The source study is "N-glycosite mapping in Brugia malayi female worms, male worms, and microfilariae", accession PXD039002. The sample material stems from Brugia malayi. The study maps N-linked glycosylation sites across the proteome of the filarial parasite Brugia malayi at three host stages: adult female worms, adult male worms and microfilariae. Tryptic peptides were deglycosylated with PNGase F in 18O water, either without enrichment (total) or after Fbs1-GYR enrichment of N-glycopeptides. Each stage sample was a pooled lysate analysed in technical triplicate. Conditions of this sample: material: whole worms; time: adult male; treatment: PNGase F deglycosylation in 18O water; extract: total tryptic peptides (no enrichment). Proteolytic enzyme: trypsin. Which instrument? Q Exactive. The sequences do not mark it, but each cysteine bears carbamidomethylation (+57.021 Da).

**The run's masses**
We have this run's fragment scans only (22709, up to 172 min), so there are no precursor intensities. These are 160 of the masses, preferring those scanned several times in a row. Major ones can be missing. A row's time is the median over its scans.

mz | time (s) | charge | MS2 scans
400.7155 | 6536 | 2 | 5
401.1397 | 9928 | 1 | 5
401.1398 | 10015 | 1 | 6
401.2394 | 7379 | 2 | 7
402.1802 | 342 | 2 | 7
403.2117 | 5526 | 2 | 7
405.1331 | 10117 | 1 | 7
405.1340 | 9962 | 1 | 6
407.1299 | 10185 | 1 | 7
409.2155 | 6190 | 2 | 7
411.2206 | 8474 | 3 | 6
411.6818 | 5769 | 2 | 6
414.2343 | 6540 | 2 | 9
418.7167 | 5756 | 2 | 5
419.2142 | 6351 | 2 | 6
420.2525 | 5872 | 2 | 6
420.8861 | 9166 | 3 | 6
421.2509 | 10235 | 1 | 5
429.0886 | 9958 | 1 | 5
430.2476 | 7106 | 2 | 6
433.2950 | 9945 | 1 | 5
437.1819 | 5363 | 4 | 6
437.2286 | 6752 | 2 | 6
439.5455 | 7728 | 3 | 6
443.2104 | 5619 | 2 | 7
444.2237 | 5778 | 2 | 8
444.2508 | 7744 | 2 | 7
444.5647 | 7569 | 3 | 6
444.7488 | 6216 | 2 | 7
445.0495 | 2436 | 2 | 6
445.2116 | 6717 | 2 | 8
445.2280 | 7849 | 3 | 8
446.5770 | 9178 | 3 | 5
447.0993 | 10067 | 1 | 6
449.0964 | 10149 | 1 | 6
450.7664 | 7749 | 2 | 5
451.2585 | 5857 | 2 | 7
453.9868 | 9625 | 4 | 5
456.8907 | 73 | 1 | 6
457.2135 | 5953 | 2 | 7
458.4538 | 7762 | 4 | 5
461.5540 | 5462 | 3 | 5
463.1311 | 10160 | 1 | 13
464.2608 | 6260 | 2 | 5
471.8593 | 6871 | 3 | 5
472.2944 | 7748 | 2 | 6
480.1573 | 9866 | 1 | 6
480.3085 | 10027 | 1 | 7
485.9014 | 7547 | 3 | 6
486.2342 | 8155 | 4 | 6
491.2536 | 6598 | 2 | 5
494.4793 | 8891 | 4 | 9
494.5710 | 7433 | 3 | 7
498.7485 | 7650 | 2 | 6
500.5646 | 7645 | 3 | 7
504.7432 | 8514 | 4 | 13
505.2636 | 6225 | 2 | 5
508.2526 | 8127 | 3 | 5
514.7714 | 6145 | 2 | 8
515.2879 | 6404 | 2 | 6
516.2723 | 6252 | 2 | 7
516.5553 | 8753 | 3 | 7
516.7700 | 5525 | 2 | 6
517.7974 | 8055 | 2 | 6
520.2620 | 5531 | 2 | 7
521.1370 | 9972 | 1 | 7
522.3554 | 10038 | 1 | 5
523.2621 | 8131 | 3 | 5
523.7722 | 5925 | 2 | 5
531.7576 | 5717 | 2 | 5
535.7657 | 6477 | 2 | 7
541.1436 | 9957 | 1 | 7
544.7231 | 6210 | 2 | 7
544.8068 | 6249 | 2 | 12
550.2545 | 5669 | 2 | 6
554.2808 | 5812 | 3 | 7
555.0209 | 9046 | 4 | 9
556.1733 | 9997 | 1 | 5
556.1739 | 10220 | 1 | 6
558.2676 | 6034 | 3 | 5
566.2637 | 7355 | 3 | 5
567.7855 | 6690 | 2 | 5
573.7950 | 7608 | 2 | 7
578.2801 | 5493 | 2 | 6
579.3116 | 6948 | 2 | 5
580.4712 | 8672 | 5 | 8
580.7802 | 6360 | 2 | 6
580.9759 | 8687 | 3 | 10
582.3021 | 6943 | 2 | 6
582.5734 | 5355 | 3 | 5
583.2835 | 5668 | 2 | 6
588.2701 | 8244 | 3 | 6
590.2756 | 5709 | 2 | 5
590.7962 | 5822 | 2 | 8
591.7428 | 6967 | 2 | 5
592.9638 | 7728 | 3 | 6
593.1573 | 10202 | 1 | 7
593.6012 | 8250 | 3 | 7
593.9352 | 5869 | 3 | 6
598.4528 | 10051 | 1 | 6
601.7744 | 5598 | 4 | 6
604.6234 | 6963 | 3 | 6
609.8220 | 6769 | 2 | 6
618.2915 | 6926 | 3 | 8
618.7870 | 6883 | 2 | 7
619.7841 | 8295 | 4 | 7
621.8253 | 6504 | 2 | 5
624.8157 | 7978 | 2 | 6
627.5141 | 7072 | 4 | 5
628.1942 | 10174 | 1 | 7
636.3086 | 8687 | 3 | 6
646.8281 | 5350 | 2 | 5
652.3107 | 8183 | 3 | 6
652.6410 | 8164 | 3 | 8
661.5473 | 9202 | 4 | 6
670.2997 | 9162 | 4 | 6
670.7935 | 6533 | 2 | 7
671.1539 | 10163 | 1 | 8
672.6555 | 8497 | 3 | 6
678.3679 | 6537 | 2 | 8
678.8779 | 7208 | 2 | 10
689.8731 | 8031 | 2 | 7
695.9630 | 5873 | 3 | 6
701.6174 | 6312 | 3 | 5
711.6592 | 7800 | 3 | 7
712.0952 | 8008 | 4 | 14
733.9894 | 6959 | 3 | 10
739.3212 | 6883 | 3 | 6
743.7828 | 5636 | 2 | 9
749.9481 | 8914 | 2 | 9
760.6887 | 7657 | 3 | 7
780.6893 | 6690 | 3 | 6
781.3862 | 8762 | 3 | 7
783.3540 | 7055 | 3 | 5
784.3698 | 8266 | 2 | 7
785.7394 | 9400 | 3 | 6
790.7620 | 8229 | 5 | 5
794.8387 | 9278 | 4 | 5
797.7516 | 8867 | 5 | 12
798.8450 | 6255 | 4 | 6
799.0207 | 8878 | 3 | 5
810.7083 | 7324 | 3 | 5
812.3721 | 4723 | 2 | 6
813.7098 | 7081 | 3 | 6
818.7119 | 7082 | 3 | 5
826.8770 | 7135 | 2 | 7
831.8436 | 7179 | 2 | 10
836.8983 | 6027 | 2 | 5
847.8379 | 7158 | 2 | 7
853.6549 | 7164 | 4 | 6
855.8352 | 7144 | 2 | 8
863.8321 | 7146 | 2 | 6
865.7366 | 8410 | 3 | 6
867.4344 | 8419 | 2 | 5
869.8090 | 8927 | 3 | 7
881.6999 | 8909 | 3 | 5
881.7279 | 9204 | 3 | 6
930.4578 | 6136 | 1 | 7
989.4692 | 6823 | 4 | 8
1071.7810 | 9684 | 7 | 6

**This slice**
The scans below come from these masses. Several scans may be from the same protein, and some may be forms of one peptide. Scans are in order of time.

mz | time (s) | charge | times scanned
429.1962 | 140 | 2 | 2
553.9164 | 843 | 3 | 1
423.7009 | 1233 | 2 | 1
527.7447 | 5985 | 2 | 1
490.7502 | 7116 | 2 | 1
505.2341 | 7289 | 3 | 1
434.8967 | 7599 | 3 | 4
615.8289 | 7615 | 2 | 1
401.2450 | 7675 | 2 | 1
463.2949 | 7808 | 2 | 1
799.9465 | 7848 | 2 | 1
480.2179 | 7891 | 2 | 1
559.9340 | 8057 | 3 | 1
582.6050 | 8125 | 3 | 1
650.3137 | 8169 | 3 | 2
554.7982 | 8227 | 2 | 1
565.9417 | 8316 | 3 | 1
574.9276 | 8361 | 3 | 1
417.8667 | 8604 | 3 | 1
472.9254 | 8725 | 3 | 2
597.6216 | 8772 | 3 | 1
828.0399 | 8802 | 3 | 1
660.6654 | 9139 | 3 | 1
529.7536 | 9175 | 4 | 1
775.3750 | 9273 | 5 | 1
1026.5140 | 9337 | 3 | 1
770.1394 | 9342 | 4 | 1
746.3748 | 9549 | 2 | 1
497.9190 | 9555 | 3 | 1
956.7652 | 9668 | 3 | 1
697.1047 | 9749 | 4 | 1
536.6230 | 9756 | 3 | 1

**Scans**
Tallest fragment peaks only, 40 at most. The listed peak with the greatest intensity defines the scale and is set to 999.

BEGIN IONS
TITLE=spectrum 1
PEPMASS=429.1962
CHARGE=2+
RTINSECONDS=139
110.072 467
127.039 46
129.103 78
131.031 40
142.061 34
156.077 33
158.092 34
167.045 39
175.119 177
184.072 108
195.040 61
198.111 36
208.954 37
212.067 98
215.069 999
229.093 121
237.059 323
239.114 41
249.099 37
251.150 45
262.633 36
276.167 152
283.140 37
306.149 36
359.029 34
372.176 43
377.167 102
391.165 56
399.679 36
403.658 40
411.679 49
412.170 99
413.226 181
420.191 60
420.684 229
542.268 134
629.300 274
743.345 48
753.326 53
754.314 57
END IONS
Best match: NNSEHTR
Conf.: 99%
Lower-ranked matches: none
Source protein: Bm4305 (Bm4305, A0A0H5S564)
Matched peaks: {"175.119": "y(1)", "276.167": "y(2)", "413.226": "y(3)", "542.268": "y(4)", "629.300": "y(5)", "743.345": "y(6)", "372.176": "y(6)^2", "229.093": "b(2)", "158.092": "y(1)-17", "262.633": "y(4)-18^2", "306.149": "y(5)-18^2", "212.067": "b(2)-17", "420.191": "precursor-18^2", "420.684": "precursor-17^2", "239.114": "int HT", "110.072": "imm(H)"}

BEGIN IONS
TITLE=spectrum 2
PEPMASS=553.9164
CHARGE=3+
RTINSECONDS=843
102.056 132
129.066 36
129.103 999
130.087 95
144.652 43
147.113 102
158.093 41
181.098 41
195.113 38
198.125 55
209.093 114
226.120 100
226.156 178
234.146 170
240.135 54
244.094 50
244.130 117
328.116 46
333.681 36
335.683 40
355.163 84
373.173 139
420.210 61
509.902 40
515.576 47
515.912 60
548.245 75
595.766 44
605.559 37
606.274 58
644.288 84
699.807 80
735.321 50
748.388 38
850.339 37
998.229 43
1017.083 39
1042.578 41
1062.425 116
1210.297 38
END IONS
Best match: DKEPKPDDEGEGESK
Conf.: 99%
Lower-ranked matches: none
Source protein: BMA-NID-1, isoform d (bma-nid-1, A0A0J9XW05)
Matched peaks: {"147.113": "y(1)", "234.146": "y(2)", "420.210": "y(4)", "606.274": "y(6)", "735.321": "y(7)", "850.339": "y(8)", "1062.425": "y(10)", "595.766": "y(11)^2", "644.288": "y(12)^2", "515.576": "y(14)^3", "244.130": "b(2)", "373.173": "b(3)", "129.103": "y(1)-18", "130.087": "y(1)-17", "699.807": "y(13)-18^2", "226.120": "b(2)-18", "355.163": "b(3)-18", "548.245": "precursor-17^3", "244.094": "int GEG", "328.116": "int PDD", "102.056": "imm(E)", "515.912": "y(14)^3 M+1"}

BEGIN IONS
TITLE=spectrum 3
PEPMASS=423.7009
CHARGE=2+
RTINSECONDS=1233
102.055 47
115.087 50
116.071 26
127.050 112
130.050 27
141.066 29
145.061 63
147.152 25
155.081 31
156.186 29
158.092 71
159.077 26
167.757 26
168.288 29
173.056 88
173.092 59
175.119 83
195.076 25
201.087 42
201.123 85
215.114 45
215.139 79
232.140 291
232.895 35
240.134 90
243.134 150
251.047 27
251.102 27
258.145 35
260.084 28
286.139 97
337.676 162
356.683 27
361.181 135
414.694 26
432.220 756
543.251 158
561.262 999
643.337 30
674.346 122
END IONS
Best match: GDIEAEGR
Conf.: 99%
Lower-ranked matches: none
Source protein: Bm3368, isoform a (Bm3368, A0A0J9XWM0)
Matched peaks: {"175.119": "y(1)", "232.140": "y(2)", "361.181": "y(3)", "432.220": "y(4)", "561.262": "y(5)", "674.346": "y(6)", "337.676": "y(6)^2", "173.056": "b(2)", "286.139": "b(3)", "158.092": "y(1)-17", "215.114": "y(2)-17", "543.251": "y(5)-18", "145.061": "a(2)", "258.145": "a(3)", "414.694": "precursor-18^2", "173.092": "int EA-28", "201.087": "int EA", "215.139": "int IE-28", "243.134": "int IE", "102.055": "imm(E)"}

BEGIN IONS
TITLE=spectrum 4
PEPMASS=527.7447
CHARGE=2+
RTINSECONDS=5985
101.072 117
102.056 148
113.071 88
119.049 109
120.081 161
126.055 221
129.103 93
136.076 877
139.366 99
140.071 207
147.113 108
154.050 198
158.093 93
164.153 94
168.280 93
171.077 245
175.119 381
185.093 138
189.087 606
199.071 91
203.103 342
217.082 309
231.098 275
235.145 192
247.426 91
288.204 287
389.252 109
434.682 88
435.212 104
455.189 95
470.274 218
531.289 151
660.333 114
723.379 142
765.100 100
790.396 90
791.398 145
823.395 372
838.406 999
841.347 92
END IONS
Best match: unassigned

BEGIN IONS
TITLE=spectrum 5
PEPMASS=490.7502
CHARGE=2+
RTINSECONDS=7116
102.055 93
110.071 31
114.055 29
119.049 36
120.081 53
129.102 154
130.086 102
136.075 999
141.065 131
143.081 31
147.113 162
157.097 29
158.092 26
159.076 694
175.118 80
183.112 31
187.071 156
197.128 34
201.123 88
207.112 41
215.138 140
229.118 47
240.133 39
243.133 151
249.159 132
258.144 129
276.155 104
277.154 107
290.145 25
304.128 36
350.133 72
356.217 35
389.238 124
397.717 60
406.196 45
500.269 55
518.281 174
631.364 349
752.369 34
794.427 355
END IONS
Best match: DAYLELEK
Conf.: 99%
Lower-ranked matches: none
Source protein: Bm4305 (Bm4305, A0A0H5S564)
Matched peaks: {"147.113": "y(1)", "276.155": "y(2)", "389.238": "y(3)", "518.281": "y(4)", "631.364": "y(5)", "794.427": "y(6)", "397.717": "y(6)^2", "187.071": "b(2)", "350.133": "b(3)", "129.102": "y(1)-18", "130.086": "y(1)-17", "258.144": "y(2)-18", "500.269": "y(4)-18", "159.076": "a(2)", "215.138": "int LE-28", "243.133": "int LE", "249.159": "int YL-28", "277.154": "int YL", "356.217": "int LEL", "406.196": "int YLE", "102.055": "imm(E)", "136.075": "imm(Y)"}

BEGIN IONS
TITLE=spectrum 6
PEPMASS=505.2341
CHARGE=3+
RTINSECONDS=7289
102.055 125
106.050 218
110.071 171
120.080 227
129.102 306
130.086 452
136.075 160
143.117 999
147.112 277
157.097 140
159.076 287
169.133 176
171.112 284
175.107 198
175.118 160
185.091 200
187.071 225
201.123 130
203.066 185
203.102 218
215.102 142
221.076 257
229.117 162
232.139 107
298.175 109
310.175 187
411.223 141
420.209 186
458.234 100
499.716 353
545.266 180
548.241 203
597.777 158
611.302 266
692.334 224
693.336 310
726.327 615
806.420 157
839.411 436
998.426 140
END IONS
Best match: KHDGASSSGGNPVVDS
Conf.: 90%
Lower-ranked matches: none
Source protein: T-complex protein 1 subunit gamma (bma-cct-3, A0A0K0IYP4)
Matched peaks: {"106.050": "y(1)", "221.076": "y(2)", "998.426": "b(11)", "499.716": "b(11)^2", "548.241": "b(12)^2", "597.777": "b(13)^2", "203.066": "y(2)-18", "411.223": "int PVVD", "110.071": "imm(H)"}

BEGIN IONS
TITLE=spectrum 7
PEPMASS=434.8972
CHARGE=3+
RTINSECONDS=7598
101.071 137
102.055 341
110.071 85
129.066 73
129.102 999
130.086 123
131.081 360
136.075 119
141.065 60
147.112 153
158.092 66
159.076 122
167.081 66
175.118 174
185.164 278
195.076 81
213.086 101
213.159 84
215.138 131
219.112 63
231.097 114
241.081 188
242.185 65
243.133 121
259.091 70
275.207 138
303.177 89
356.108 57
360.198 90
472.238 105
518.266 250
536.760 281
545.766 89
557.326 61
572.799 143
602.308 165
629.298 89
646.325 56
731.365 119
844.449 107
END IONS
Best match: VLEEEEDAIKK
Conf.: 90%
Lower-ranked matches: none
Source protein: T-complex protein 1 subunit gamma (bma-cct-3, A0A0K0IYP4)
Matched peaks: {"147.112": "y(1)", "275.207": "y(2)", "545.766": "y(9)^2", "602.308": "y(10)^2", "213.159": "b(2)", "129.102": "y(1)-18", "130.086": "y(1)-17", "557.326": "y(5)-17", "472.238": "y(8)-18^2", "536.760": "y(9)-18^2", "185.164": "a(2)", "102.055": "imm(E)"}

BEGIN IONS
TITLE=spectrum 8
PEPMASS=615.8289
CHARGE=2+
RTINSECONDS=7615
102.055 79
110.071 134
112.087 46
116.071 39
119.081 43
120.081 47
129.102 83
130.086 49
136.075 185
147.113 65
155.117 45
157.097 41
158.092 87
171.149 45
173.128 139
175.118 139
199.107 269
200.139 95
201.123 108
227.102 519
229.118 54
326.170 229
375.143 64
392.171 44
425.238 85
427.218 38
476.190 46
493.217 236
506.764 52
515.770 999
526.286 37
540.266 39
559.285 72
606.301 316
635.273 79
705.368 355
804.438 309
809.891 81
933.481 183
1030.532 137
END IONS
Best match: LSPEVVLTCGR
Conf.: 99%
Lower-ranked matches: none
Source protein: Bm3368, isoform a (Bm3368, A0A0J9XWM0)
Matched peaks: {"175.118": "y(1)", "392.171": "y(3)", "493.217": "y(4)", "606.301": "y(5)", "705.368": "y(6)", "804.438": "y(7)", "933.481": "y(8)", "1030.532": "y(9)", "515.770": "y(9)^2", "559.285": "y(10)^2", "201.123": "b(2)", "427.218": "b(4)", "526.286": "b(5)", "158.092": "y(1)-17", "375.143": "y(3)-17", "476.190": "y(4)-17", "506.764": "y(9)-18^2", "173.128": "a(2)", "199.107": "int PE-28", "227.102": "int PE", "229.118": "int EV", "326.170": "int PEV", "425.238": "int PEVV", "102.055": "imm(E)", "112.087": "imm(R-17)"}

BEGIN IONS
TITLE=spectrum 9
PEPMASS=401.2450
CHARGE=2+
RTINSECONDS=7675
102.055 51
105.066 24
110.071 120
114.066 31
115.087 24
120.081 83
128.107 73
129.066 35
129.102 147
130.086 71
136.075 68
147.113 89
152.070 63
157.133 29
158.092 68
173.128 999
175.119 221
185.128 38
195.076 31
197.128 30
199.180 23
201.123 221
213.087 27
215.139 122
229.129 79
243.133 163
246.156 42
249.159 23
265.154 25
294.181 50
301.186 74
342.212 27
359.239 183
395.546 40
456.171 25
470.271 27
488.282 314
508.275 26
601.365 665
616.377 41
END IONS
Best match: SIIEIAR
Conf.: 99%
Lower-ranked matches: none
Source protein: T-complex protein 1 subunit gamma (bma-cct-3, A0A0K0IYP4)
Matched peaks: {"175.119": "y(1)", "246.156": "y(2)", "359.239": "y(3)", "488.282": "y(4)", "601.365": "y(5)", "301.186": "y(5)^2", "201.123": "b(2)", "158.092": "y(1)-17", "229.129": "y(2)-17", "342.212": "y(3)-17", "470.271": "y(4)-18", "173.128": "a(2)", "157.133": "int IA-28", "185.128": "int IA", "215.139": "int IE-28", "243.133": "int IE", "102.055": "imm(E)"}

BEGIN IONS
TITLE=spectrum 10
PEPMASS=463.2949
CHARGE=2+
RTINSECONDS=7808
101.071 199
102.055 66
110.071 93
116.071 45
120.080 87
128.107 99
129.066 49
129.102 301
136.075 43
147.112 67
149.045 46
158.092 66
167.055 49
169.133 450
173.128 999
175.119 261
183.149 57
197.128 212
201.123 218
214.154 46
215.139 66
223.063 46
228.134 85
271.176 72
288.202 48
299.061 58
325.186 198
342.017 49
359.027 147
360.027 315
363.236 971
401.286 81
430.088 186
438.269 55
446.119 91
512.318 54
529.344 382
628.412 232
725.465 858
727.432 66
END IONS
Best match: TVPVQLIR
Conf.: 99%
Lower-ranked matches: none
Source protein: BAG family molecular chaperone regulator 2 (Bma-unc-23, A0A4E9FMA6)
Matched peaks: {"175.119": "y(1)", "288.202": "y(2)", "401.286": "y(3)", "529.344": "y(4)", "628.412": "y(5)", "725.465": "y(6)", "363.236": "y(6)^2", "201.123": "b(2)", "158.092": "y(1)-17", "271.176": "y(2)-17", "512.318": "y(4)-17", "173.128": "a(2)", "169.133": "int VP-28", "197.128": "int VP", "228.134": "int VQ", "325.186": "int PVQ", "438.269": "int PVQL", "101.071": "imm(Q)"}

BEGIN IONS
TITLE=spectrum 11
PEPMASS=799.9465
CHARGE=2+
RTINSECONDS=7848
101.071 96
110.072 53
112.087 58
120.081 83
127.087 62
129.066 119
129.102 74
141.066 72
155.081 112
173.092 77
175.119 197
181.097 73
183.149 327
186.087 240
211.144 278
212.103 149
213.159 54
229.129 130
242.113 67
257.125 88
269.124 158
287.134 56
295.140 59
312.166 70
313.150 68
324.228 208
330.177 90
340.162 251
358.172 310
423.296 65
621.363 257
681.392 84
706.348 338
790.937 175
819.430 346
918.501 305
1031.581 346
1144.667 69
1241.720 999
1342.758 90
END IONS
Best match: AGGATPIIVLSQNTTR
Conf.: 99%
Lower-ranked matches: none
Source protein: T-complex protein 1 subunit gamma (bma-cct-3, A0A0K0IYP4)
Matched peaks: {"175.119": "y(1)", "706.348": "y(6)", "819.430": "y(7)", "918.501": "y(8)", "1031.581": "y(9)", "1144.667": "y(10)", "1241.720": "y(11)", "621.363": "y(11)^2", "1342.758": "y(12)", "129.066": "b(2)", "186.087": "b(3)", "257.125": "b(4)", "358.172": "b(5)", "681.392": "b(8)", "340.162": "b(5)-18", "101.071": "a(2)", "229.129": "a(4)", "330.177": "a(5)", "790.937": "precursor-18^2", "155.081": "int AT-18", "173.092": "int AT", "183.149": "int PI-28", "211.144": "int PI", "213.159": "int IV", "287.134": "int GGAT", "324.228": "int PII", "423.296": "int PIIV", "112.087": "imm(R-17)"}

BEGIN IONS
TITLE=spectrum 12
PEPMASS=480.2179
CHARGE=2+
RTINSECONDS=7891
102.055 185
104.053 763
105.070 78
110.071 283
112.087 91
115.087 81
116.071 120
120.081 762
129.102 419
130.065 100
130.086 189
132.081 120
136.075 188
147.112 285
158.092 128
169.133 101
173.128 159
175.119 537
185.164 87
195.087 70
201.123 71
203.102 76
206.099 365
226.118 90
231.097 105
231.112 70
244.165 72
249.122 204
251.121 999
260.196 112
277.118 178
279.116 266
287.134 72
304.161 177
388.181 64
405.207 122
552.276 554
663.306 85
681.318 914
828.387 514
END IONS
Best match: MFEFTER
Conf.: 99%
Lower-ranked matches: none
Source protein: Complex I-49kD (Bm1_25145, A0A0K0JGT8)
Matched peaks: {"175.119": "y(1)", "304.161": "y(2)", "405.207": "y(3)", "552.276": "y(4)", "681.318": "y(5)", "828.387": "y(6)", "279.116": "b(2)", "158.092": "y(1)-17", "287.134": "y(2)-17", "388.181": "y(3)-17", "663.306": "y(5)-18", "251.121": "a(2)", "203.102": "int TE-28", "231.097": "int TE", "231.112": "int FT-18", "249.122": "int FT", "277.118": "int FE", "102.055": "imm(E)", "104.053": "imm(M)", "112.087": "imm(R-17)", "120.081": "imm(F)"}

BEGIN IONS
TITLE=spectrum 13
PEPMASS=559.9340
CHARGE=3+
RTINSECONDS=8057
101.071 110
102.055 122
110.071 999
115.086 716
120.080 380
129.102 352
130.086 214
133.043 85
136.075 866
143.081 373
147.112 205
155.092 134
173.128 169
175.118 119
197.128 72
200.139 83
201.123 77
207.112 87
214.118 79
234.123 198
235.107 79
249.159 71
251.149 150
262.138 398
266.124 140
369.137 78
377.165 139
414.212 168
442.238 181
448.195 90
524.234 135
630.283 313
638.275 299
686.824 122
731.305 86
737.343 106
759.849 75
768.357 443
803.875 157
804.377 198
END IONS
Best match: AAYLHQEQVNFDDK
Conf.: 99%
Lower-ranked matches: none
Source protein: Bm3368, isoform a (Bm3368, A0A0J9XWM0)
Matched peaks: {"147.112": "y(1)", "262.138": "y(2)", "377.165": "y(3)", "524.234": "y(4)", "638.275": "y(5)", "737.343": "y(6)", "630.283": "y(10)^2", "686.824": "y(11)^2", "768.357": "y(12)^2", "803.875": "y(13)^2", "143.081": "b(2)", "129.102": "y(1)-18", "130.086": "y(1)-17", "759.849": "y(12)-17^2", "115.086": "a(2)", "207.112": "int AY-28", "214.118": "int VN", "235.107": "int AY", "251.149": "int LH", "266.124": "int HQ", "414.212": "int YLH", "101.071": "imm(Q)", "102.055": "imm(E)", "110.071": "imm(H)", "120.080": "imm(F)", "136.075": "imm(Y)", "804.377": "y(13)^2 M+1"}

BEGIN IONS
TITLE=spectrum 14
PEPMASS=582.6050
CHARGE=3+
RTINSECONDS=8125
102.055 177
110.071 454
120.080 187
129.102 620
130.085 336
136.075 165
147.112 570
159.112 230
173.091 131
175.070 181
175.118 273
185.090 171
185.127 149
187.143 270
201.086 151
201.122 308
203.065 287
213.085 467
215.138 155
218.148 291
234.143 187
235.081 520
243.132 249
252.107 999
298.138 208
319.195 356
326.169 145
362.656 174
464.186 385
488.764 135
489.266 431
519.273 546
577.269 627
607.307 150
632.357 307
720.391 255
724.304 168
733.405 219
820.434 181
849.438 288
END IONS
Best match: NHPDLM(ox)SDSTIAETAK
Conf.: 99%
Lower-ranked matches: none
Source protein: Bm4305 (Bm4305, A0A0H5S564)
Matched peaks: {"147.112": "y(1)", "218.148": "y(2)", "319.195": "y(3)", "519.273": "y(5)", "632.357": "y(6)", "733.405": "y(7)", "820.434": "y(8)", "252.107": "b(2)", "464.186": "b(4)", "577.269": "b(5)", "724.304": "b(6)", "362.656": "b(6)^2", "129.102": "y(1)-18", "130.085": "y(1)-17", "201.122": "y(2)-17", "235.081": "b(2)-17", "173.091": "int TA", "175.070": "int SD-28", "185.090": "int PD-28", "185.127": "int IA", "187.143": "int TI-28", "201.086": "int AE", "203.065": "int SD", "213.085": "int PD", "215.138": "int TI", "326.169": "int PDL", "102.055": "imm(E)", "110.071": "imm(H)"}

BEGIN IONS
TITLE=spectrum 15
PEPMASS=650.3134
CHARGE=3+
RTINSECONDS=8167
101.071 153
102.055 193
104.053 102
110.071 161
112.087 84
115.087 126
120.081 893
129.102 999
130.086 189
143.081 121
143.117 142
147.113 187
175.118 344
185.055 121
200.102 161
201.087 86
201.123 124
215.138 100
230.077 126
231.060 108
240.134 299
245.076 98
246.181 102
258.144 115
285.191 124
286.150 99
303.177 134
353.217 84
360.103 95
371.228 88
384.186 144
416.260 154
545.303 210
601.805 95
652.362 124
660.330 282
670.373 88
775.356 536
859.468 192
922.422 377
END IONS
Best match: EKIEAVDNQFDDELQR
Conf.: 99%
Lower-ranked matches: none
Source protein: Bm3368, isoform a (Bm3368, A0A0J9XWM0)
Matched peaks: {"175.118": "y(1)", "303.177": "y(2)", "416.260": "y(3)", "545.303": "y(4)", "660.330": "y(5)", "775.356": "y(6)", "922.422": "y(7)", "258.144": "b(2)", "371.228": "b(3)", "670.373": "b(6)", "286.150": "y(2)-17", "240.134": "b(2)-18", "353.217": "b(3)-18", "652.362": "b(6)-18", "102.055": "a(1)", "201.087": "int EA", "230.077": "int DN", "231.060": "int DD", "245.076": "int DE", "360.103": "int DDE", "101.071": "imm(Q)", "112.087": "imm(R-17)", "120.081": "imm(F)"}

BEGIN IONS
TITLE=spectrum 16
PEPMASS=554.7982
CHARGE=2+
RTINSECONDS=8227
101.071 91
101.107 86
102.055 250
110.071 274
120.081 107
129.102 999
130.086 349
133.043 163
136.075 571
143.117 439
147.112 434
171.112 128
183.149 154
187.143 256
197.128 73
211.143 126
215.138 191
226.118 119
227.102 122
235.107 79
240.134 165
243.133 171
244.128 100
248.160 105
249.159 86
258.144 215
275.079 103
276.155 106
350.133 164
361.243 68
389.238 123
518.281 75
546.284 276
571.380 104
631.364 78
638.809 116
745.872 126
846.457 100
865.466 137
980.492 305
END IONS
Compared with scan 5, this peptide measures about 128.10 Da heavier. Recurring here: scan 5's y(1), y(2), y(3), y(4) and y(5).
Best match: KDAYLELEK
Conf.: 99%
Lower-ranked matches: none
Source protein: Bm4305 (Bm4305, A0A0H5S564)
Matched peaks: {"147.112": "y(1)", "276.155": "y(2)", "389.238": "y(3)", "518.281": "y(4)", "631.364": "y(5)", "865.466": "y(7)", "980.492": "y(8)", "244.128": "b(2)", "129.102": "y(1)-18", "130.086": "y(1)-17", "258.144": "y(2)-18", "226.118": "b(2)-18", "227.102": "b(2)-17", "101.107": "a(1)", "546.284": "precursor-17^2", "215.138": "int LE-28", "235.107": "int AY", "243.133": "int LE", "350.133": "int DAY", "102.055": "imm(E)", "136.075": "imm(Y)"}

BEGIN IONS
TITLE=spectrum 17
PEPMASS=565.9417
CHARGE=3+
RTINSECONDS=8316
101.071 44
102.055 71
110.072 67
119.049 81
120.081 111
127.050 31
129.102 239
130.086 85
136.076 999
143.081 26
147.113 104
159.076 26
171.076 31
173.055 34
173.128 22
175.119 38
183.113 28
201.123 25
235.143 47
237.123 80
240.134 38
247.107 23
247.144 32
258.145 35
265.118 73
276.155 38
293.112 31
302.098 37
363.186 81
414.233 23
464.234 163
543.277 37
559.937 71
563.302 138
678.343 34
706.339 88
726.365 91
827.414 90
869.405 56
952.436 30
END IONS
Best match: KIGDEYYTYVTSEK
Conf.: 99%
Lower-ranked matches: none
Source protein: T-complex protein 1 subunit gamma (bma-cct-3, A0A0K0IYP4)
Matched peaks: {"147.113": "y(1)", "276.155": "y(2)", "363.186": "y(3)", "464.234": "y(4)", "563.302": "y(5)", "726.365": "y(6)", "827.414": "y(7)", "414.233": "b(4)", "543.277": "b(5)", "706.339": "b(6)", "869.405": "b(7)", "129.102": "y(1)-18", "130.086": "y(1)-17", "258.145": "y(2)-18", "952.436": "b(8)-18", "678.343": "a(6)", "559.937": "precursor-18^3", "173.055": "int GD", "173.128": "int VT-28", "183.113": "int VT-18", "201.123": "int VT", "237.123": "int YT-28", "247.107": "int YT-18", "265.118": "int YT", "293.112": "int EY", "302.098": "int GDE", "102.055": "imm(E)", "136.076": "imm(Y)"}

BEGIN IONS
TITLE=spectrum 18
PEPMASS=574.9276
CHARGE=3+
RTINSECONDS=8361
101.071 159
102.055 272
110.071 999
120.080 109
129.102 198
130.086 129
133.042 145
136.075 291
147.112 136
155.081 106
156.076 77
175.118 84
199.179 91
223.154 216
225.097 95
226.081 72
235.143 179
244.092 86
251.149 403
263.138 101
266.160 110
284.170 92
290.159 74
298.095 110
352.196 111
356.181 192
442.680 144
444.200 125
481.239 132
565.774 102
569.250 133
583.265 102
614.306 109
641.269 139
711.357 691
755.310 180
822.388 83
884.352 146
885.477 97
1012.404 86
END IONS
Best match: HLTECNEQPGICHK
Conf.: 99%
Lower-ranked matches: none
Source protein: BMA-NID-1, isoform d (bma-nid-1, A0A0J9XW05)
Matched peaks: {"147.112": "y(1)", "284.170": "y(2)", "444.200": "y(3)", "614.306": "y(5)", "711.357": "y(6)", "356.181": "y(6)^2", "251.149": "b(2)", "352.196": "b(3)", "481.239": "b(4)", "641.269": "b(5)", "755.310": "b(6)", "884.352": "b(7)", "442.680": "b(7)^2", "1012.404": "b(8)", "129.102": "y(1)-18", "130.086": "y(1)-17", "266.160": "y(2)-18", "822.388": "y(7)-17", "223.154": "a(2)", "569.250": "precursor-17^3", "155.081": "int PG", "226.081": "int NE-18", "244.092": "int NE", "298.095": "int CH", "101.071": "imm(Q)", "102.055": "imm(E)", "110.071": "imm(H)", "133.042": "imm(C(cam))"}

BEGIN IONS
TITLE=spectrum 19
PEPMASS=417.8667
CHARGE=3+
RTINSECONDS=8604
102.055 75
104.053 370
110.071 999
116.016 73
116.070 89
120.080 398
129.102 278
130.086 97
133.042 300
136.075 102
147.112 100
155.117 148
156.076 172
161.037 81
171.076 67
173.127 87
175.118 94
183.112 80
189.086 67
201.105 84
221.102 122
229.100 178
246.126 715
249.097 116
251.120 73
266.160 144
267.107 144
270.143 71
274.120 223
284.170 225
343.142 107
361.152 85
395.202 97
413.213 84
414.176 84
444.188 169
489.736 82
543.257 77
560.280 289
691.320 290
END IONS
Best match: CLSTVMFEHK
Conf.: 99%
Lower-ranked matches: none
Source protein: Bm3368, isoform a (Bm3368, A0A0J9XWM0)
Matched peaks: {"147.112": "y(1)", "284.170": "y(2)", "413.213": "y(3)", "560.280": "y(4)", "691.320": "y(5)", "489.736": "y(8)^2", "274.120": "b(2)", "361.152": "b(3)", "129.102": "y(1)-18", "130.086": "y(1)-17", "266.160": "y(2)-18", "395.202": "y(3)-18", "343.142": "b(3)-18", "444.188": "b(4)-18", "543.257": "b(5)-18", "133.042": "a(1)", "246.126": "a(2)", "171.076": "int ST-18", "189.086": "int ST", "249.097": "int EH-18", "267.107": "int EH", "414.176": "int FEH", "102.055": "imm(E)", "104.053": "imm(M)", "110.071": "imm(H)", "120.080": "imm(F)"}

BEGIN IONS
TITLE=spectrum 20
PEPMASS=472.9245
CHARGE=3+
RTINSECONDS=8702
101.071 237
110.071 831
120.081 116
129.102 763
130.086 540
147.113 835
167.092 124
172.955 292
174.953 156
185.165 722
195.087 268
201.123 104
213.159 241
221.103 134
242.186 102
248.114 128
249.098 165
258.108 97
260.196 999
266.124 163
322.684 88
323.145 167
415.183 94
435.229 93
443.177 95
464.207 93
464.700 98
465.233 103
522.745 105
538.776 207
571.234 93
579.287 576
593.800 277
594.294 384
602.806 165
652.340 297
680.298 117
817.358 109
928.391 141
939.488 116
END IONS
Best match: IVQHGHQEIDIK
Conf.: 99%
Lower-ranked matches: none
Source protein: T-complex protein 1 subunit gamma (bma-cct-3, A0A0K0IYP4)
Matched peaks: {"147.113": "y(1)", "260.196": "y(2)", "939.488": "y(8)", "538.776": "y(9)^2", "602.806": "y(10)^2", "652.340": "y(11)^2", "435.229": "y(11)^3", "213.159": "b(2)", "465.233": "b(8)^2", "579.287": "b(10)^2", "129.102": "y(1)-18", "130.086": "y(1)-17", "242.186": "y(2)-18", "593.800": "y(10)-18^2", "594.294": "y(10)-17^2", "185.165": "a(2)", "167.092": "int HG-28", "195.087": "int HG", "258.108": "int QE", "266.124": "int QH", "323.145": "int QHG", "101.071": "imm(Q)", "110.071": "imm(H)"}

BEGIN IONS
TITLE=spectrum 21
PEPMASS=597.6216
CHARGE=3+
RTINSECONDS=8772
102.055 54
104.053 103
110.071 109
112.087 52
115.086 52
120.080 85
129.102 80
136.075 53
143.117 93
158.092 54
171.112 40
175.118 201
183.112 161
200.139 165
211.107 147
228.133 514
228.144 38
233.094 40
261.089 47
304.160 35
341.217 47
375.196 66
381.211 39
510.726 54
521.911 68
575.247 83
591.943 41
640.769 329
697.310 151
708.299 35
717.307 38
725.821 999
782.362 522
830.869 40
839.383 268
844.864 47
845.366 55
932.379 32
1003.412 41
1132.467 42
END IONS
Best match: LNIGLMEACREEAER
Conf.: 99%
Lower-ranked matches: none
Source protein: Bm3368, isoform a (Bm3368, A0A0J9XWM0)
Matched peaks: {"175.118": "y(1)", "304.160": "y(2)", "375.196": "y(3)", "510.726": "y(8)^2", "575.247": "y(9)^2", "640.769": "y(10)^2", "697.310": "y(11)^2", "725.821": "y(12)^2", "782.362": "y(13)^2", "521.911": "y(13)^3", "839.383": "y(14)^2", "228.133": "b(2)", "341.217": "b(3)", "158.092": "y(1)-17", "932.379": "y(7)-17", "1003.412": "y(8)-17", "1132.467": "y(9)-17", "717.307": "y(12)-17^2", "830.869": "y(14)-17^2", "211.107": "b(2)-17", "381.211": "b(4)-17", "200.139": "a(2)", "591.943": "precursor-17^3", "143.117": "int IG-28", "171.112": "int IG", "233.094": "int ME-28", "261.089": "int ME", "102.055": "imm(E)", "104.053": "imm(M)", "112.087": "imm(R-17)"}

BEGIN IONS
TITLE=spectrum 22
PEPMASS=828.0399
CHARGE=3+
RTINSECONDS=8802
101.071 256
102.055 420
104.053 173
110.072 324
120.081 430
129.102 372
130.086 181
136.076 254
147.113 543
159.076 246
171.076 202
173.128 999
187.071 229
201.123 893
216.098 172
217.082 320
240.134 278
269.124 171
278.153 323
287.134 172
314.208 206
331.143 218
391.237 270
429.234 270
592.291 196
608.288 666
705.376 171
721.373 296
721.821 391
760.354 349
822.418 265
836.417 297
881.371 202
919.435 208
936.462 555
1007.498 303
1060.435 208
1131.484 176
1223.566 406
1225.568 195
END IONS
Best match: SLIDGPCAMDAQSEANTLGCLMK
Conf.: 99%
Lower-ranked matches: none
Source protein: Bm3368, isoform a (Bm3368, A0A0J9XWM0)
Matched peaks: {"147.113": "y(1)", "278.153": "y(2)", "391.237": "y(3)", "608.288": "y(5)", "721.373": "y(6)", "822.418": "y(7)", "936.462": "y(8)", "1007.498": "y(9)", "1223.566": "y(11)", "201.123": "b(2)", "314.208": "b(3)", "429.234": "b(4)", "1060.435": "b(10)", "1131.484": "b(11)", "129.102": "y(1)-18", "130.086": "y(1)-17", "919.435": "y(8)-17", "760.354": "y(14)-18^2", "173.128": "a(2)", "159.076": "int DA-28", "187.071": "int DA", "216.098": "int QS", "217.082": "int SE", "269.124": "int AQS-18", "287.134": "int AQS", "331.143": "int LGC", "101.071": "imm(Q)", "102.055": "imm(E)", "104.053": "imm(M)"}

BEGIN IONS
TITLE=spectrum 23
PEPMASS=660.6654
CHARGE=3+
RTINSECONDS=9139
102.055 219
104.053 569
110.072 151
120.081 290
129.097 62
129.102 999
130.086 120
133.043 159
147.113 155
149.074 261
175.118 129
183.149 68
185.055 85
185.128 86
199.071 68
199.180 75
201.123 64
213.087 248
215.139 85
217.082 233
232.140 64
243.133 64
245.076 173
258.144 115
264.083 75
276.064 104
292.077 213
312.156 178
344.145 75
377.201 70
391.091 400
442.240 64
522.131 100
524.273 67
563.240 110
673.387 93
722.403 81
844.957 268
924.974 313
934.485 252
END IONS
Best match: MCDDIIAVKPDVVFTEK
Conf.: 99%
Lower-ranked matches: none
Source protein: T-complex protein 1 subunit gamma (bma-cct-3, A0A0K0IYP4)
Matched peaks: {"147.113": "y(1)", "377.201": "y(3)", "524.273": "y(4)", "722.403": "y(6)", "934.485": "y(8)", "673.387": "y(12)^2", "844.957": "y(15)^2", "924.974": "y(16)^2", "292.077": "b(2)", "522.131": "b(4)", "129.102": "y(1)-18", "130.086": "y(1)-17", "258.144": "y(2)-18", "264.083": "a(2)", "312.156": "int PDV", "344.145": "int DDI", "391.091": "int CDD", "102.055": "imm(E)", "104.053": "imm(M)", "120.081": "imm(F)", "133.043": "imm(C(cam))"}

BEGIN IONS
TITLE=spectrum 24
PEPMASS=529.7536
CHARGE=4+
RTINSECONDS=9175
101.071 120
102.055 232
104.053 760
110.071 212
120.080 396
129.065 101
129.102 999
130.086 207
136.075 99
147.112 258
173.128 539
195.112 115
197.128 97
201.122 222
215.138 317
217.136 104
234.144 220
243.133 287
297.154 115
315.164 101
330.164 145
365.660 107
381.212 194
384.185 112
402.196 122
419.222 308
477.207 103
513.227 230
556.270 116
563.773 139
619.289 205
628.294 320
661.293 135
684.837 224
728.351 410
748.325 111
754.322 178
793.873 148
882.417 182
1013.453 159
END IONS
Best match: KGESQMSLEIMKEEDFSK
Conf.: 99%
Lower-ranked matches: none
Source protein: T-complex protein 1 subunit gamma (bma-cct-3, A0A0K0IYP4)
Matched peaks: {"147.112": "y(1)", "234.144": "y(2)", "381.212": "y(3)", "754.322": "y(6)", "882.417": "y(7)", "1013.453": "y(8)", "563.773": "y(9)^2", "628.294": "y(10)^2", "684.837": "y(11)^2", "728.351": "y(12)^2", "793.873": "y(13)^2", "315.164": "b(3)", "402.196": "b(4)", "661.293": "b(6)", "748.325": "b(7)", "129.102": "y(1)-18", "130.086": "y(1)-17", "619.289": "y(10)-18^2", "297.154": "b(3)-18", "384.185": "b(4)-18", "513.227": "b(5)-17", "365.660": "b(7)-18^2", "173.128": "int SL-28", "201.122": "int SL", "215.138": "int LE-28", "243.133": "int LE", "330.164": "int SLE", "101.071": "imm(Q)", "102.055": "imm(E)", "104.053": "imm(M)", "120.080": "imm(F)"}

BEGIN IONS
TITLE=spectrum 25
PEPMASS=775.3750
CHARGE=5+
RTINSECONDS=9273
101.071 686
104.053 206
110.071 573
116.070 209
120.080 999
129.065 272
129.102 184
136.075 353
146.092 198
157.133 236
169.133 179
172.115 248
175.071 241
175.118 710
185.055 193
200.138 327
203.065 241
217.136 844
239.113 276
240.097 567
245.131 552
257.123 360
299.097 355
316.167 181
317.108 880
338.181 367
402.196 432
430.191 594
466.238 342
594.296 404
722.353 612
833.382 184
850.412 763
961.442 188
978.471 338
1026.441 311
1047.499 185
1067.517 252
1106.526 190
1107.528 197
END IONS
Best match: DSNIMIAPSGTDHHQLLHTNQQSLQQQQQQQYR
Conf.: 90%
Lower-ranked matches: none
Source protein: BMA-NID-1, isoform d (bma-nid-1, A0A0J9XW05)
Matched peaks: {"175.118": "y(1)", "338.181": "y(2)", "466.238": "y(3)", "594.296": "y(4)", "722.353": "y(5)", "850.412": "y(6)", "978.471": "y(7)", "1106.526": "y(8)", "203.065": "b(2)", "317.108": "b(3)", "430.191": "b(4)", "833.382": "y(6)-17", "961.442": "y(7)-17", "185.055": "b(2)-18", "299.097": "b(3)-18", "175.071": "a(2)", "402.196": "a(4)", "217.136": "int IM-28", "239.113": "int HT", "245.131": "int IM", "257.123": "int QQ", "316.167": "int MIA", "101.071": "imm(Q)", "104.053": "imm(M)", "110.071": "imm(H)", "136.075": "imm(Y)", "1107.528": "y(8) M+1"}

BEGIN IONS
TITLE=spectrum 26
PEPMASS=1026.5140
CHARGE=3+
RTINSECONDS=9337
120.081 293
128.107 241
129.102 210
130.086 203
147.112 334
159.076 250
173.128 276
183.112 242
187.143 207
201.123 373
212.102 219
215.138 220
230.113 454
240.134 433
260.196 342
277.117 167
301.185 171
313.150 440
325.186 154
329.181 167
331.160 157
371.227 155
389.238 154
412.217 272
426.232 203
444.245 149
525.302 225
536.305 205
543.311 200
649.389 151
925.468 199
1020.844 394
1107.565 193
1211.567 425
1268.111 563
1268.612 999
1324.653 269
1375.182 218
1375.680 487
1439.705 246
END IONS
Best match: VTGATIINDTQDLREEDVGTNADLFEIK
Conf.: 90%
Lower-ranked matches: none
Source protein: T-complex protein 1 subunit gamma (bma-cct-3, A0A0K0IYP4)
Matched peaks: {"147.112": "y(1)", "260.196": "y(2)", "389.238": "y(3)", "536.305": "y(4)", "649.389": "y(5)", "1107.565": "y(10)", "1211.567": "y(21)^2", "1268.111": "y(22)^2", "1324.653": "y(23)^2", "1375.182": "y(24)^2", "201.123": "b(2)", "329.181": "b(4)", "543.311": "b(6)", "129.102": "y(1)-18", "130.086": "y(1)-17", "371.227": "y(3)-18", "183.112": "b(2)-18", "240.134": "b(3)-18", "412.217": "b(5)-18", "525.302": "b(6)-18", "173.128": "a(2)", "301.185": "a(4)", "1020.844": "precursor-17^3", "159.076": "int TG", "187.143": "int TI-28", "212.102": "int TQ-18", "215.138": "int TI", "230.113": "int TQ", "277.117": "int FE", "331.160": "int TGAT", "120.081": "imm(F)", "1268.612": "y(22)^2 M+1", "1375.680": "y(24)^2 M+1"}

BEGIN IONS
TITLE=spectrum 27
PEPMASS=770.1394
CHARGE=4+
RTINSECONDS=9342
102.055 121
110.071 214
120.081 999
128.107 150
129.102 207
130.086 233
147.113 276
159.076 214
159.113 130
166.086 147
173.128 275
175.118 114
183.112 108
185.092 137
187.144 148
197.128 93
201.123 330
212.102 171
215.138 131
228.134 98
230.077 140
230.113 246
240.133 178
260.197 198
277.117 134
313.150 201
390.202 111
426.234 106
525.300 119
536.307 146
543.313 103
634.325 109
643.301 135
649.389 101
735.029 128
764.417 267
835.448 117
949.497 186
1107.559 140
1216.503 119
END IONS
The same neutral mass as scan 26, at another charge and at about the same time. Recurring here: that scan's b(2), b(6), y(1), y(2), y(4), y(5) and y(10).
Best match: VTGATIINDTQDLREEDVGTNADLFEIK
Conf.: 90%
Lower-ranked matches: none
Source protein: T-complex protein 1 subunit gamma (bma-cct-3, A0A0K0IYP4)
Matched peaks: {"147.113": "y(1)", "260.197": "y(2)", "536.307": "y(4)", "649.389": "y(5)", "764.417": "y(6)", "835.448": "y(7)", "949.497": "y(8)", "1107.559": "y(10)", "201.123": "b(2)", "543.313": "b(6)", "129.102": "y(1)-18", "130.086": "y(1)-17", "183.112": "b(2)-18", "240.133": "b(3)-18", "525.300": "b(6)-18", "173.128": "a(2)", "159.076": "int TG", "187.144": "int TI-28", "197.128": "int TI-18", "212.102": "int TQ-18", "215.138": "int TI", "228.134": "int IN", "230.077": "int ND", "230.113": "int TQ", "277.117": "int FE", "390.202": "int LFE", "102.055": "imm(E)", "120.081": "imm(F)"}

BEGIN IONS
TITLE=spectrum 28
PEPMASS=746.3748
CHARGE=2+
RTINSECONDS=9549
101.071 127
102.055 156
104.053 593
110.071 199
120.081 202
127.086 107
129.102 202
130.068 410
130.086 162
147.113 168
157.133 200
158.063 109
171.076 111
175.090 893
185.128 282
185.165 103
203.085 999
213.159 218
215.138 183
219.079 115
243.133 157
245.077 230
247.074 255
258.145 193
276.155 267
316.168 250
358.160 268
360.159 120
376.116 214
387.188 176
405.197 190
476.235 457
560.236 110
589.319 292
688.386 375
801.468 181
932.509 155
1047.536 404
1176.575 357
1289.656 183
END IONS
Best match: MALEDMIVLAEEK
Conf.: 99%
Lower-ranked matches: none
Source protein: T-complex protein 1 subunit gamma (bma-cct-3, A0A0K0IYP4)
Matched peaks: {"147.113": "y(1)", "276.155": "y(2)", "405.197": "y(3)", "476.235": "y(4)", "589.319": "y(5)", "688.386": "y(6)", "801.468": "y(7)", "932.509": "y(8)", "1047.536": "y(9)", "1176.575": "y(10)", "1289.656": "y(11)", "203.085": "b(2)", "316.168": "b(3)", "560.236": "b(5)", "129.102": "y(1)-18", "130.086": "y(1)-17", "258.145": "y(2)-18", "387.188": "y(3)-18", "175.090": "a(2)", "157.133": "int AL-28", "185.128": "int AL", "185.165": "int IV-28", "213.159": "int IV", "215.138": "int LE-28", "219.079": "int DM-28", "243.133": "int LE", "245.077": "int ED", "247.074": "int DM", "358.160": "int LED", "360.159": "int DMI", "376.116": "int EDM", "102.055": "imm(E)", "104.053": "imm(M)"}

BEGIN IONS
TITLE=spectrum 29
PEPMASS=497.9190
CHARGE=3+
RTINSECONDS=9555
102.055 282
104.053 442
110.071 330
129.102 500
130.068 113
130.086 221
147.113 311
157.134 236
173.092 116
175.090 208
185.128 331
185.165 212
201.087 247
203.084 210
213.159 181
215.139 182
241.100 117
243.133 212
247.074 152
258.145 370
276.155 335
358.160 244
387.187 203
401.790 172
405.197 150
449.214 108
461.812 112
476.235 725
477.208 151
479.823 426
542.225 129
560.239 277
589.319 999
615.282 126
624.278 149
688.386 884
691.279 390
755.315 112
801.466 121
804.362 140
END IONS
Same neutral mass as scan 28, in a different charge state and at about the same time. The peaks in common include that scan's b(5), y(1), y(2), y(3), y(4), y(5), y(6) and y(7).
Best match: MALEDMIVLAEEK
Conf.: 99%
Lower-ranked matches: none
Source protein: T-complex protein 1 subunit gamma (bma-cct-3, A0A0K0IYP4)
Matched peaks: {"147.113": "y(1)", "276.155": "y(2)", "405.197": "y(3)", "476.235": "y(4)", "589.319": "y(5)", "688.386": "y(6)", "801.466": "y(7)", "203.084": "b(2)", "560.239": "b(5)", "691.279": "b(6)", "804.362": "b(7)", "129.102": "y(1)-18", "130.086": "y(1)-17", "258.145": "y(2)-18", "130.068": "y(2)-17^2", "387.187": "y(3)-18", "542.225": "b(5)-18", "175.090": "a(2)", "157.134": "int AL-28", "173.092": "int AE-28", "185.128": "int AL", "185.165": "int IV-28", "201.087": "int AE", "213.159": "int IV", "215.139": "int LE-28", "243.133": "int LE", "247.074": "int DM", "358.160": "int LED", "102.055": "imm(E)", "104.053": "imm(M)"}

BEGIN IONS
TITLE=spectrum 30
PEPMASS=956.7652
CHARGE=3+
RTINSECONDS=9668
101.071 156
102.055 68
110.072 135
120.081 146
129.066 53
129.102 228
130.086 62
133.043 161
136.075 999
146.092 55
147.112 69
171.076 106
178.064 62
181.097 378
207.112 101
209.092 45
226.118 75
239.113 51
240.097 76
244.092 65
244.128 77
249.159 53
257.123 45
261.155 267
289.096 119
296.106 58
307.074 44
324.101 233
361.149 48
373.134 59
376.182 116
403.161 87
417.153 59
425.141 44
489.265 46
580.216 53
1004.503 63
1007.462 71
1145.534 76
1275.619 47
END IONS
Best match: YCQQYINEEIDHGDVLECLLDNK
Conf.: 90%
Lower-ranked matches: none
Source protein: Bm3368, isoform a (Bm3368, A0A0J9XWM0)
Matched peaks: {"147.112": "y(1)", "261.155": "y(2)", "376.182": "y(3)", "489.265": "y(4)", "1004.503": "y(8)", "1275.619": "y(11)", "324.101": "b(2)", "580.216": "b(4)", "129.102": "y(1)-18", "130.086": "y(1)-17", "244.128": "y(2)-17", "296.106": "a(2)", "244.092": "int NE", "257.123": "int QQ", "289.096": "int CQ", "373.134": "int NEE", "403.161": "int LEC", "417.153": "int CQQ", "425.141": "int DHGD", "101.071": "imm(Q)", "102.055": "imm(E)", "110.072": "imm(H)", "133.043": "imm(C(cam))", "136.075": "imm(Y)"}

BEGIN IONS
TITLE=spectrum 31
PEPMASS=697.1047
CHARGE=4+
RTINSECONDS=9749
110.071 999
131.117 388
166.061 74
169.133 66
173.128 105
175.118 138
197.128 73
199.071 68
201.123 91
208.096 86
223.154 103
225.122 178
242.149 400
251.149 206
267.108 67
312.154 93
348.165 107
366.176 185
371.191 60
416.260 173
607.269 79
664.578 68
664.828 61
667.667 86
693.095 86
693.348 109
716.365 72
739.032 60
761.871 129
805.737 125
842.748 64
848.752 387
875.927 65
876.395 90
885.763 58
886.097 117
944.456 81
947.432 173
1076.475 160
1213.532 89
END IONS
Best match: LQESLVDIHLDPVLHEACANDIQR
Conf.: 99%
Lower-ranked matches: none
Source protein: Bm3368, isoform a (Bm3368, A0A0J9XWM0)
Matched peaks: {"175.118": "y(1)", "416.260": "y(3)", "716.365": "y(6)", "876.395": "y(7)", "947.432": "y(8)", "1076.475": "y(9)", "1213.532": "y(10)", "607.269": "y(10)^2", "761.871": "y(13)^2", "875.927": "y(15)^2", "944.456": "y(16)^2", "667.667": "y(17)^3", "739.032": "y(19)^3", "805.737": "y(21)^3", "848.752": "y(22)^3", "242.149": "b(2)", "371.191": "b(3)", "225.122": "b(2)-17", "169.133": "int PV-28", "173.128": "int SL-28", "197.128": "int PV", "201.123": "int SL", "223.154": "int IH-28", "251.149": "int IH", "267.108": "int HE", "312.154": "int DPV", "366.176": "int DIH", "110.071": "imm(H)"}

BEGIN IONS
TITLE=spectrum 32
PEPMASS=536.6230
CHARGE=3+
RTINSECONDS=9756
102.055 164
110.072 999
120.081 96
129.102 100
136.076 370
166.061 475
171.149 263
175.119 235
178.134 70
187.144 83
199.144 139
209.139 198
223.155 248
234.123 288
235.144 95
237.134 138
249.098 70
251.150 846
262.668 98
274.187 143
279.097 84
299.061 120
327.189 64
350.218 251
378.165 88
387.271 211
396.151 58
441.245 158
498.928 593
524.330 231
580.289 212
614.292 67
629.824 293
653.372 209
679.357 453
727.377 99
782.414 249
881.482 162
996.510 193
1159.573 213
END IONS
Best match: IHVVYDVEEHIVR
Conf.: 99%
Lower-ranked matches: none
Source protein: BMA-NID-1, isoform d (bma-nid-1, A0A0J9XW05)
Matched peaks: {"175.119": "y(1)", "274.187": "y(2)", "387.271": "y(3)", "524.330": "y(4)", "262.668": "y(4)^2", "653.372": "y(5)", "327.189": "y(5)^2", "782.414": "y(6)", "881.482": "y(7)", "441.245": "y(7)^2", "996.510": "y(8)", "1159.573": "y(9)", "580.289": "y(9)^2", "629.824": "y(10)^2", "679.357": "y(11)^2", "498.928": "y(12)^3", "251.150": "b(2)", "350.218": "b(3)", "727.377": "b(6)", "223.155": "a(2)", "171.149": "int VV-28", "199.144": "int VV", "209.139": "int HV-28", "237.134": "int HV", "279.097": "int YD", "378.165": "int VYD", "396.151": "int EEH", "102.055": "imm(E)", "110.072": "imm(H)", "136.076": "imm(Y)"}

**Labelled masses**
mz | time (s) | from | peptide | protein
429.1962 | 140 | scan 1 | NNSEHTR | Bm4305 (A0A0H5S564)
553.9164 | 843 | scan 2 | DKEPKPDDEGEGESK | bma-nid-1
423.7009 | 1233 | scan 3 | GDIEAEGR | Bm3368, isoform a (A0A0J9XWM0)
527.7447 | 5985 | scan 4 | no label | -
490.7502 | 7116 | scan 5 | DAYLELEK | Bm4305 (A0A0H5S564)
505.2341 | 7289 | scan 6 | KHDGASSSGGNPVVDS | bma-cct-3
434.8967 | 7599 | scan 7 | VLEEEEDAIKK | bma-cct-3
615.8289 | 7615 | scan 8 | LSPEVVLTCGR | Bm3368, isoform a (A0A0J9XWM0)
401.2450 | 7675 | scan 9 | SIIEIAR | bma-cct-3
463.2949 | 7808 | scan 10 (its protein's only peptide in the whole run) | TVPVQLIR | Bma-unc-23 (rests on one peptide)
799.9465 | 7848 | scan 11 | AGGATPIIVLSQNTTR | bma-cct-3
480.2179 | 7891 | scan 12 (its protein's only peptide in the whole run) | MFEFTER | Complex I-49kD (A0A0K0JGT8) (rests on one peptide)
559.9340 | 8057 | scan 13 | AAYLHQEQVNFDDK | Bm3368, isoform a (A0A0J9XWM0)
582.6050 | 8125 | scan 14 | NHPDLM(ox)SDSTIAETAK | Bm4305 (A0A0H5S564)
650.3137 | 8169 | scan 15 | EKIEAVDNQFDDELQR | Bm3368, isoform a (A0A0J9XWM0)
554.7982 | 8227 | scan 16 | KDAYLELEK | Bm4305 (A0A0H5S564)
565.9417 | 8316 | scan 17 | KIGDEYYTYVTSEK | bma-cct-3
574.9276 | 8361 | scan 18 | HLTECNEQPGICHK | bma-nid-1
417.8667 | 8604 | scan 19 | CLSTVMFEHK | Bm3368, isoform a (A0A0J9XWM0)
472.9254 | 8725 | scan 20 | IVQHGHQEIDIK | bma-cct-3
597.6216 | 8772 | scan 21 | LNIGLMEACREEAER | Bm3368, isoform a (A0A0J9XWM0)
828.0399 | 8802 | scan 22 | SLIDGPCAMDAQSEANTLGCLMK | Bm3368, isoform a (A0A0J9XWM0)
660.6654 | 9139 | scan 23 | MCDDIIAVKPDVVFTEK | bma-cct-3
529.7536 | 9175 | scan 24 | KGESQMSLEIMKEEDFSK | bma-cct-3
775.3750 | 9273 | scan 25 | DSNIMIAPSGTDHHQLLHTNQQSLQQQQQQQYR | bma-nid-1
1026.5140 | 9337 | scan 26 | VTGATIINDTQDLREEDVGTNADLFEIK | bma-cct-3
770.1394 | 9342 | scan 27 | VTGATIINDTQDLREEDVGTNADLFEIK | bma-cct-3
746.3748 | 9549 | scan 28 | MALEDMIVLAEEK | bma-cct-3
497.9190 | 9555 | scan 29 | MALEDMIVLAEEK | bma-cct-3
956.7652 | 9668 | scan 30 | YCQQYINEEIDHGDVLECLLDNK | Bm3368, isoform a (A0A0J9XWM0)
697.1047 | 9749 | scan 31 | LQESLVDIHLDPVLHEACANDIQR | Bm3368, isoform a (A0A0J9XWM0)
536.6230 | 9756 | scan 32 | IHVVYDVEEHIVR | bma-nid-1

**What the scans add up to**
- Scans 1, 5, 14 and 16: 4 peptides of Bm4305 (Bm4305, A0A0H5S564). These scans cover residues 92-98, 138-146 and 213-228 of its 296 residues.
- Scans 2, 18, 25 and 32: 4 peptides of BMA-NID-1, isoform d (bma-nid-1, A0A0J9XW05). These scans cover residues 346-360, 622-634, 645-677 and 1182-1195 of its 1612 residues.
- Scans 3, 8, 13, 15, 19, 21, 22, 30 and 31: 9 peptides of Bm3368, isoform a (Bm3368, A0A0J9XWM0). These scans cover residues 420-430, 440-447, 498-520, 697-719, 774-783, 801-814, 869-884, 936-950 and 1067-1090 of its 1195 residues.
- Scans 6, 7, 9, 11, 17, 20, 23, 24, 26, 27, 28 and 29: 10 peptides of T-complex protein 1 subunit gamma (bma-cct-3, A0A0K0IYP4). These scans cover residues 4-19, 82-88, 131-143, 189-200, 253-298, 330-371 and 532-547 of its 547 residues.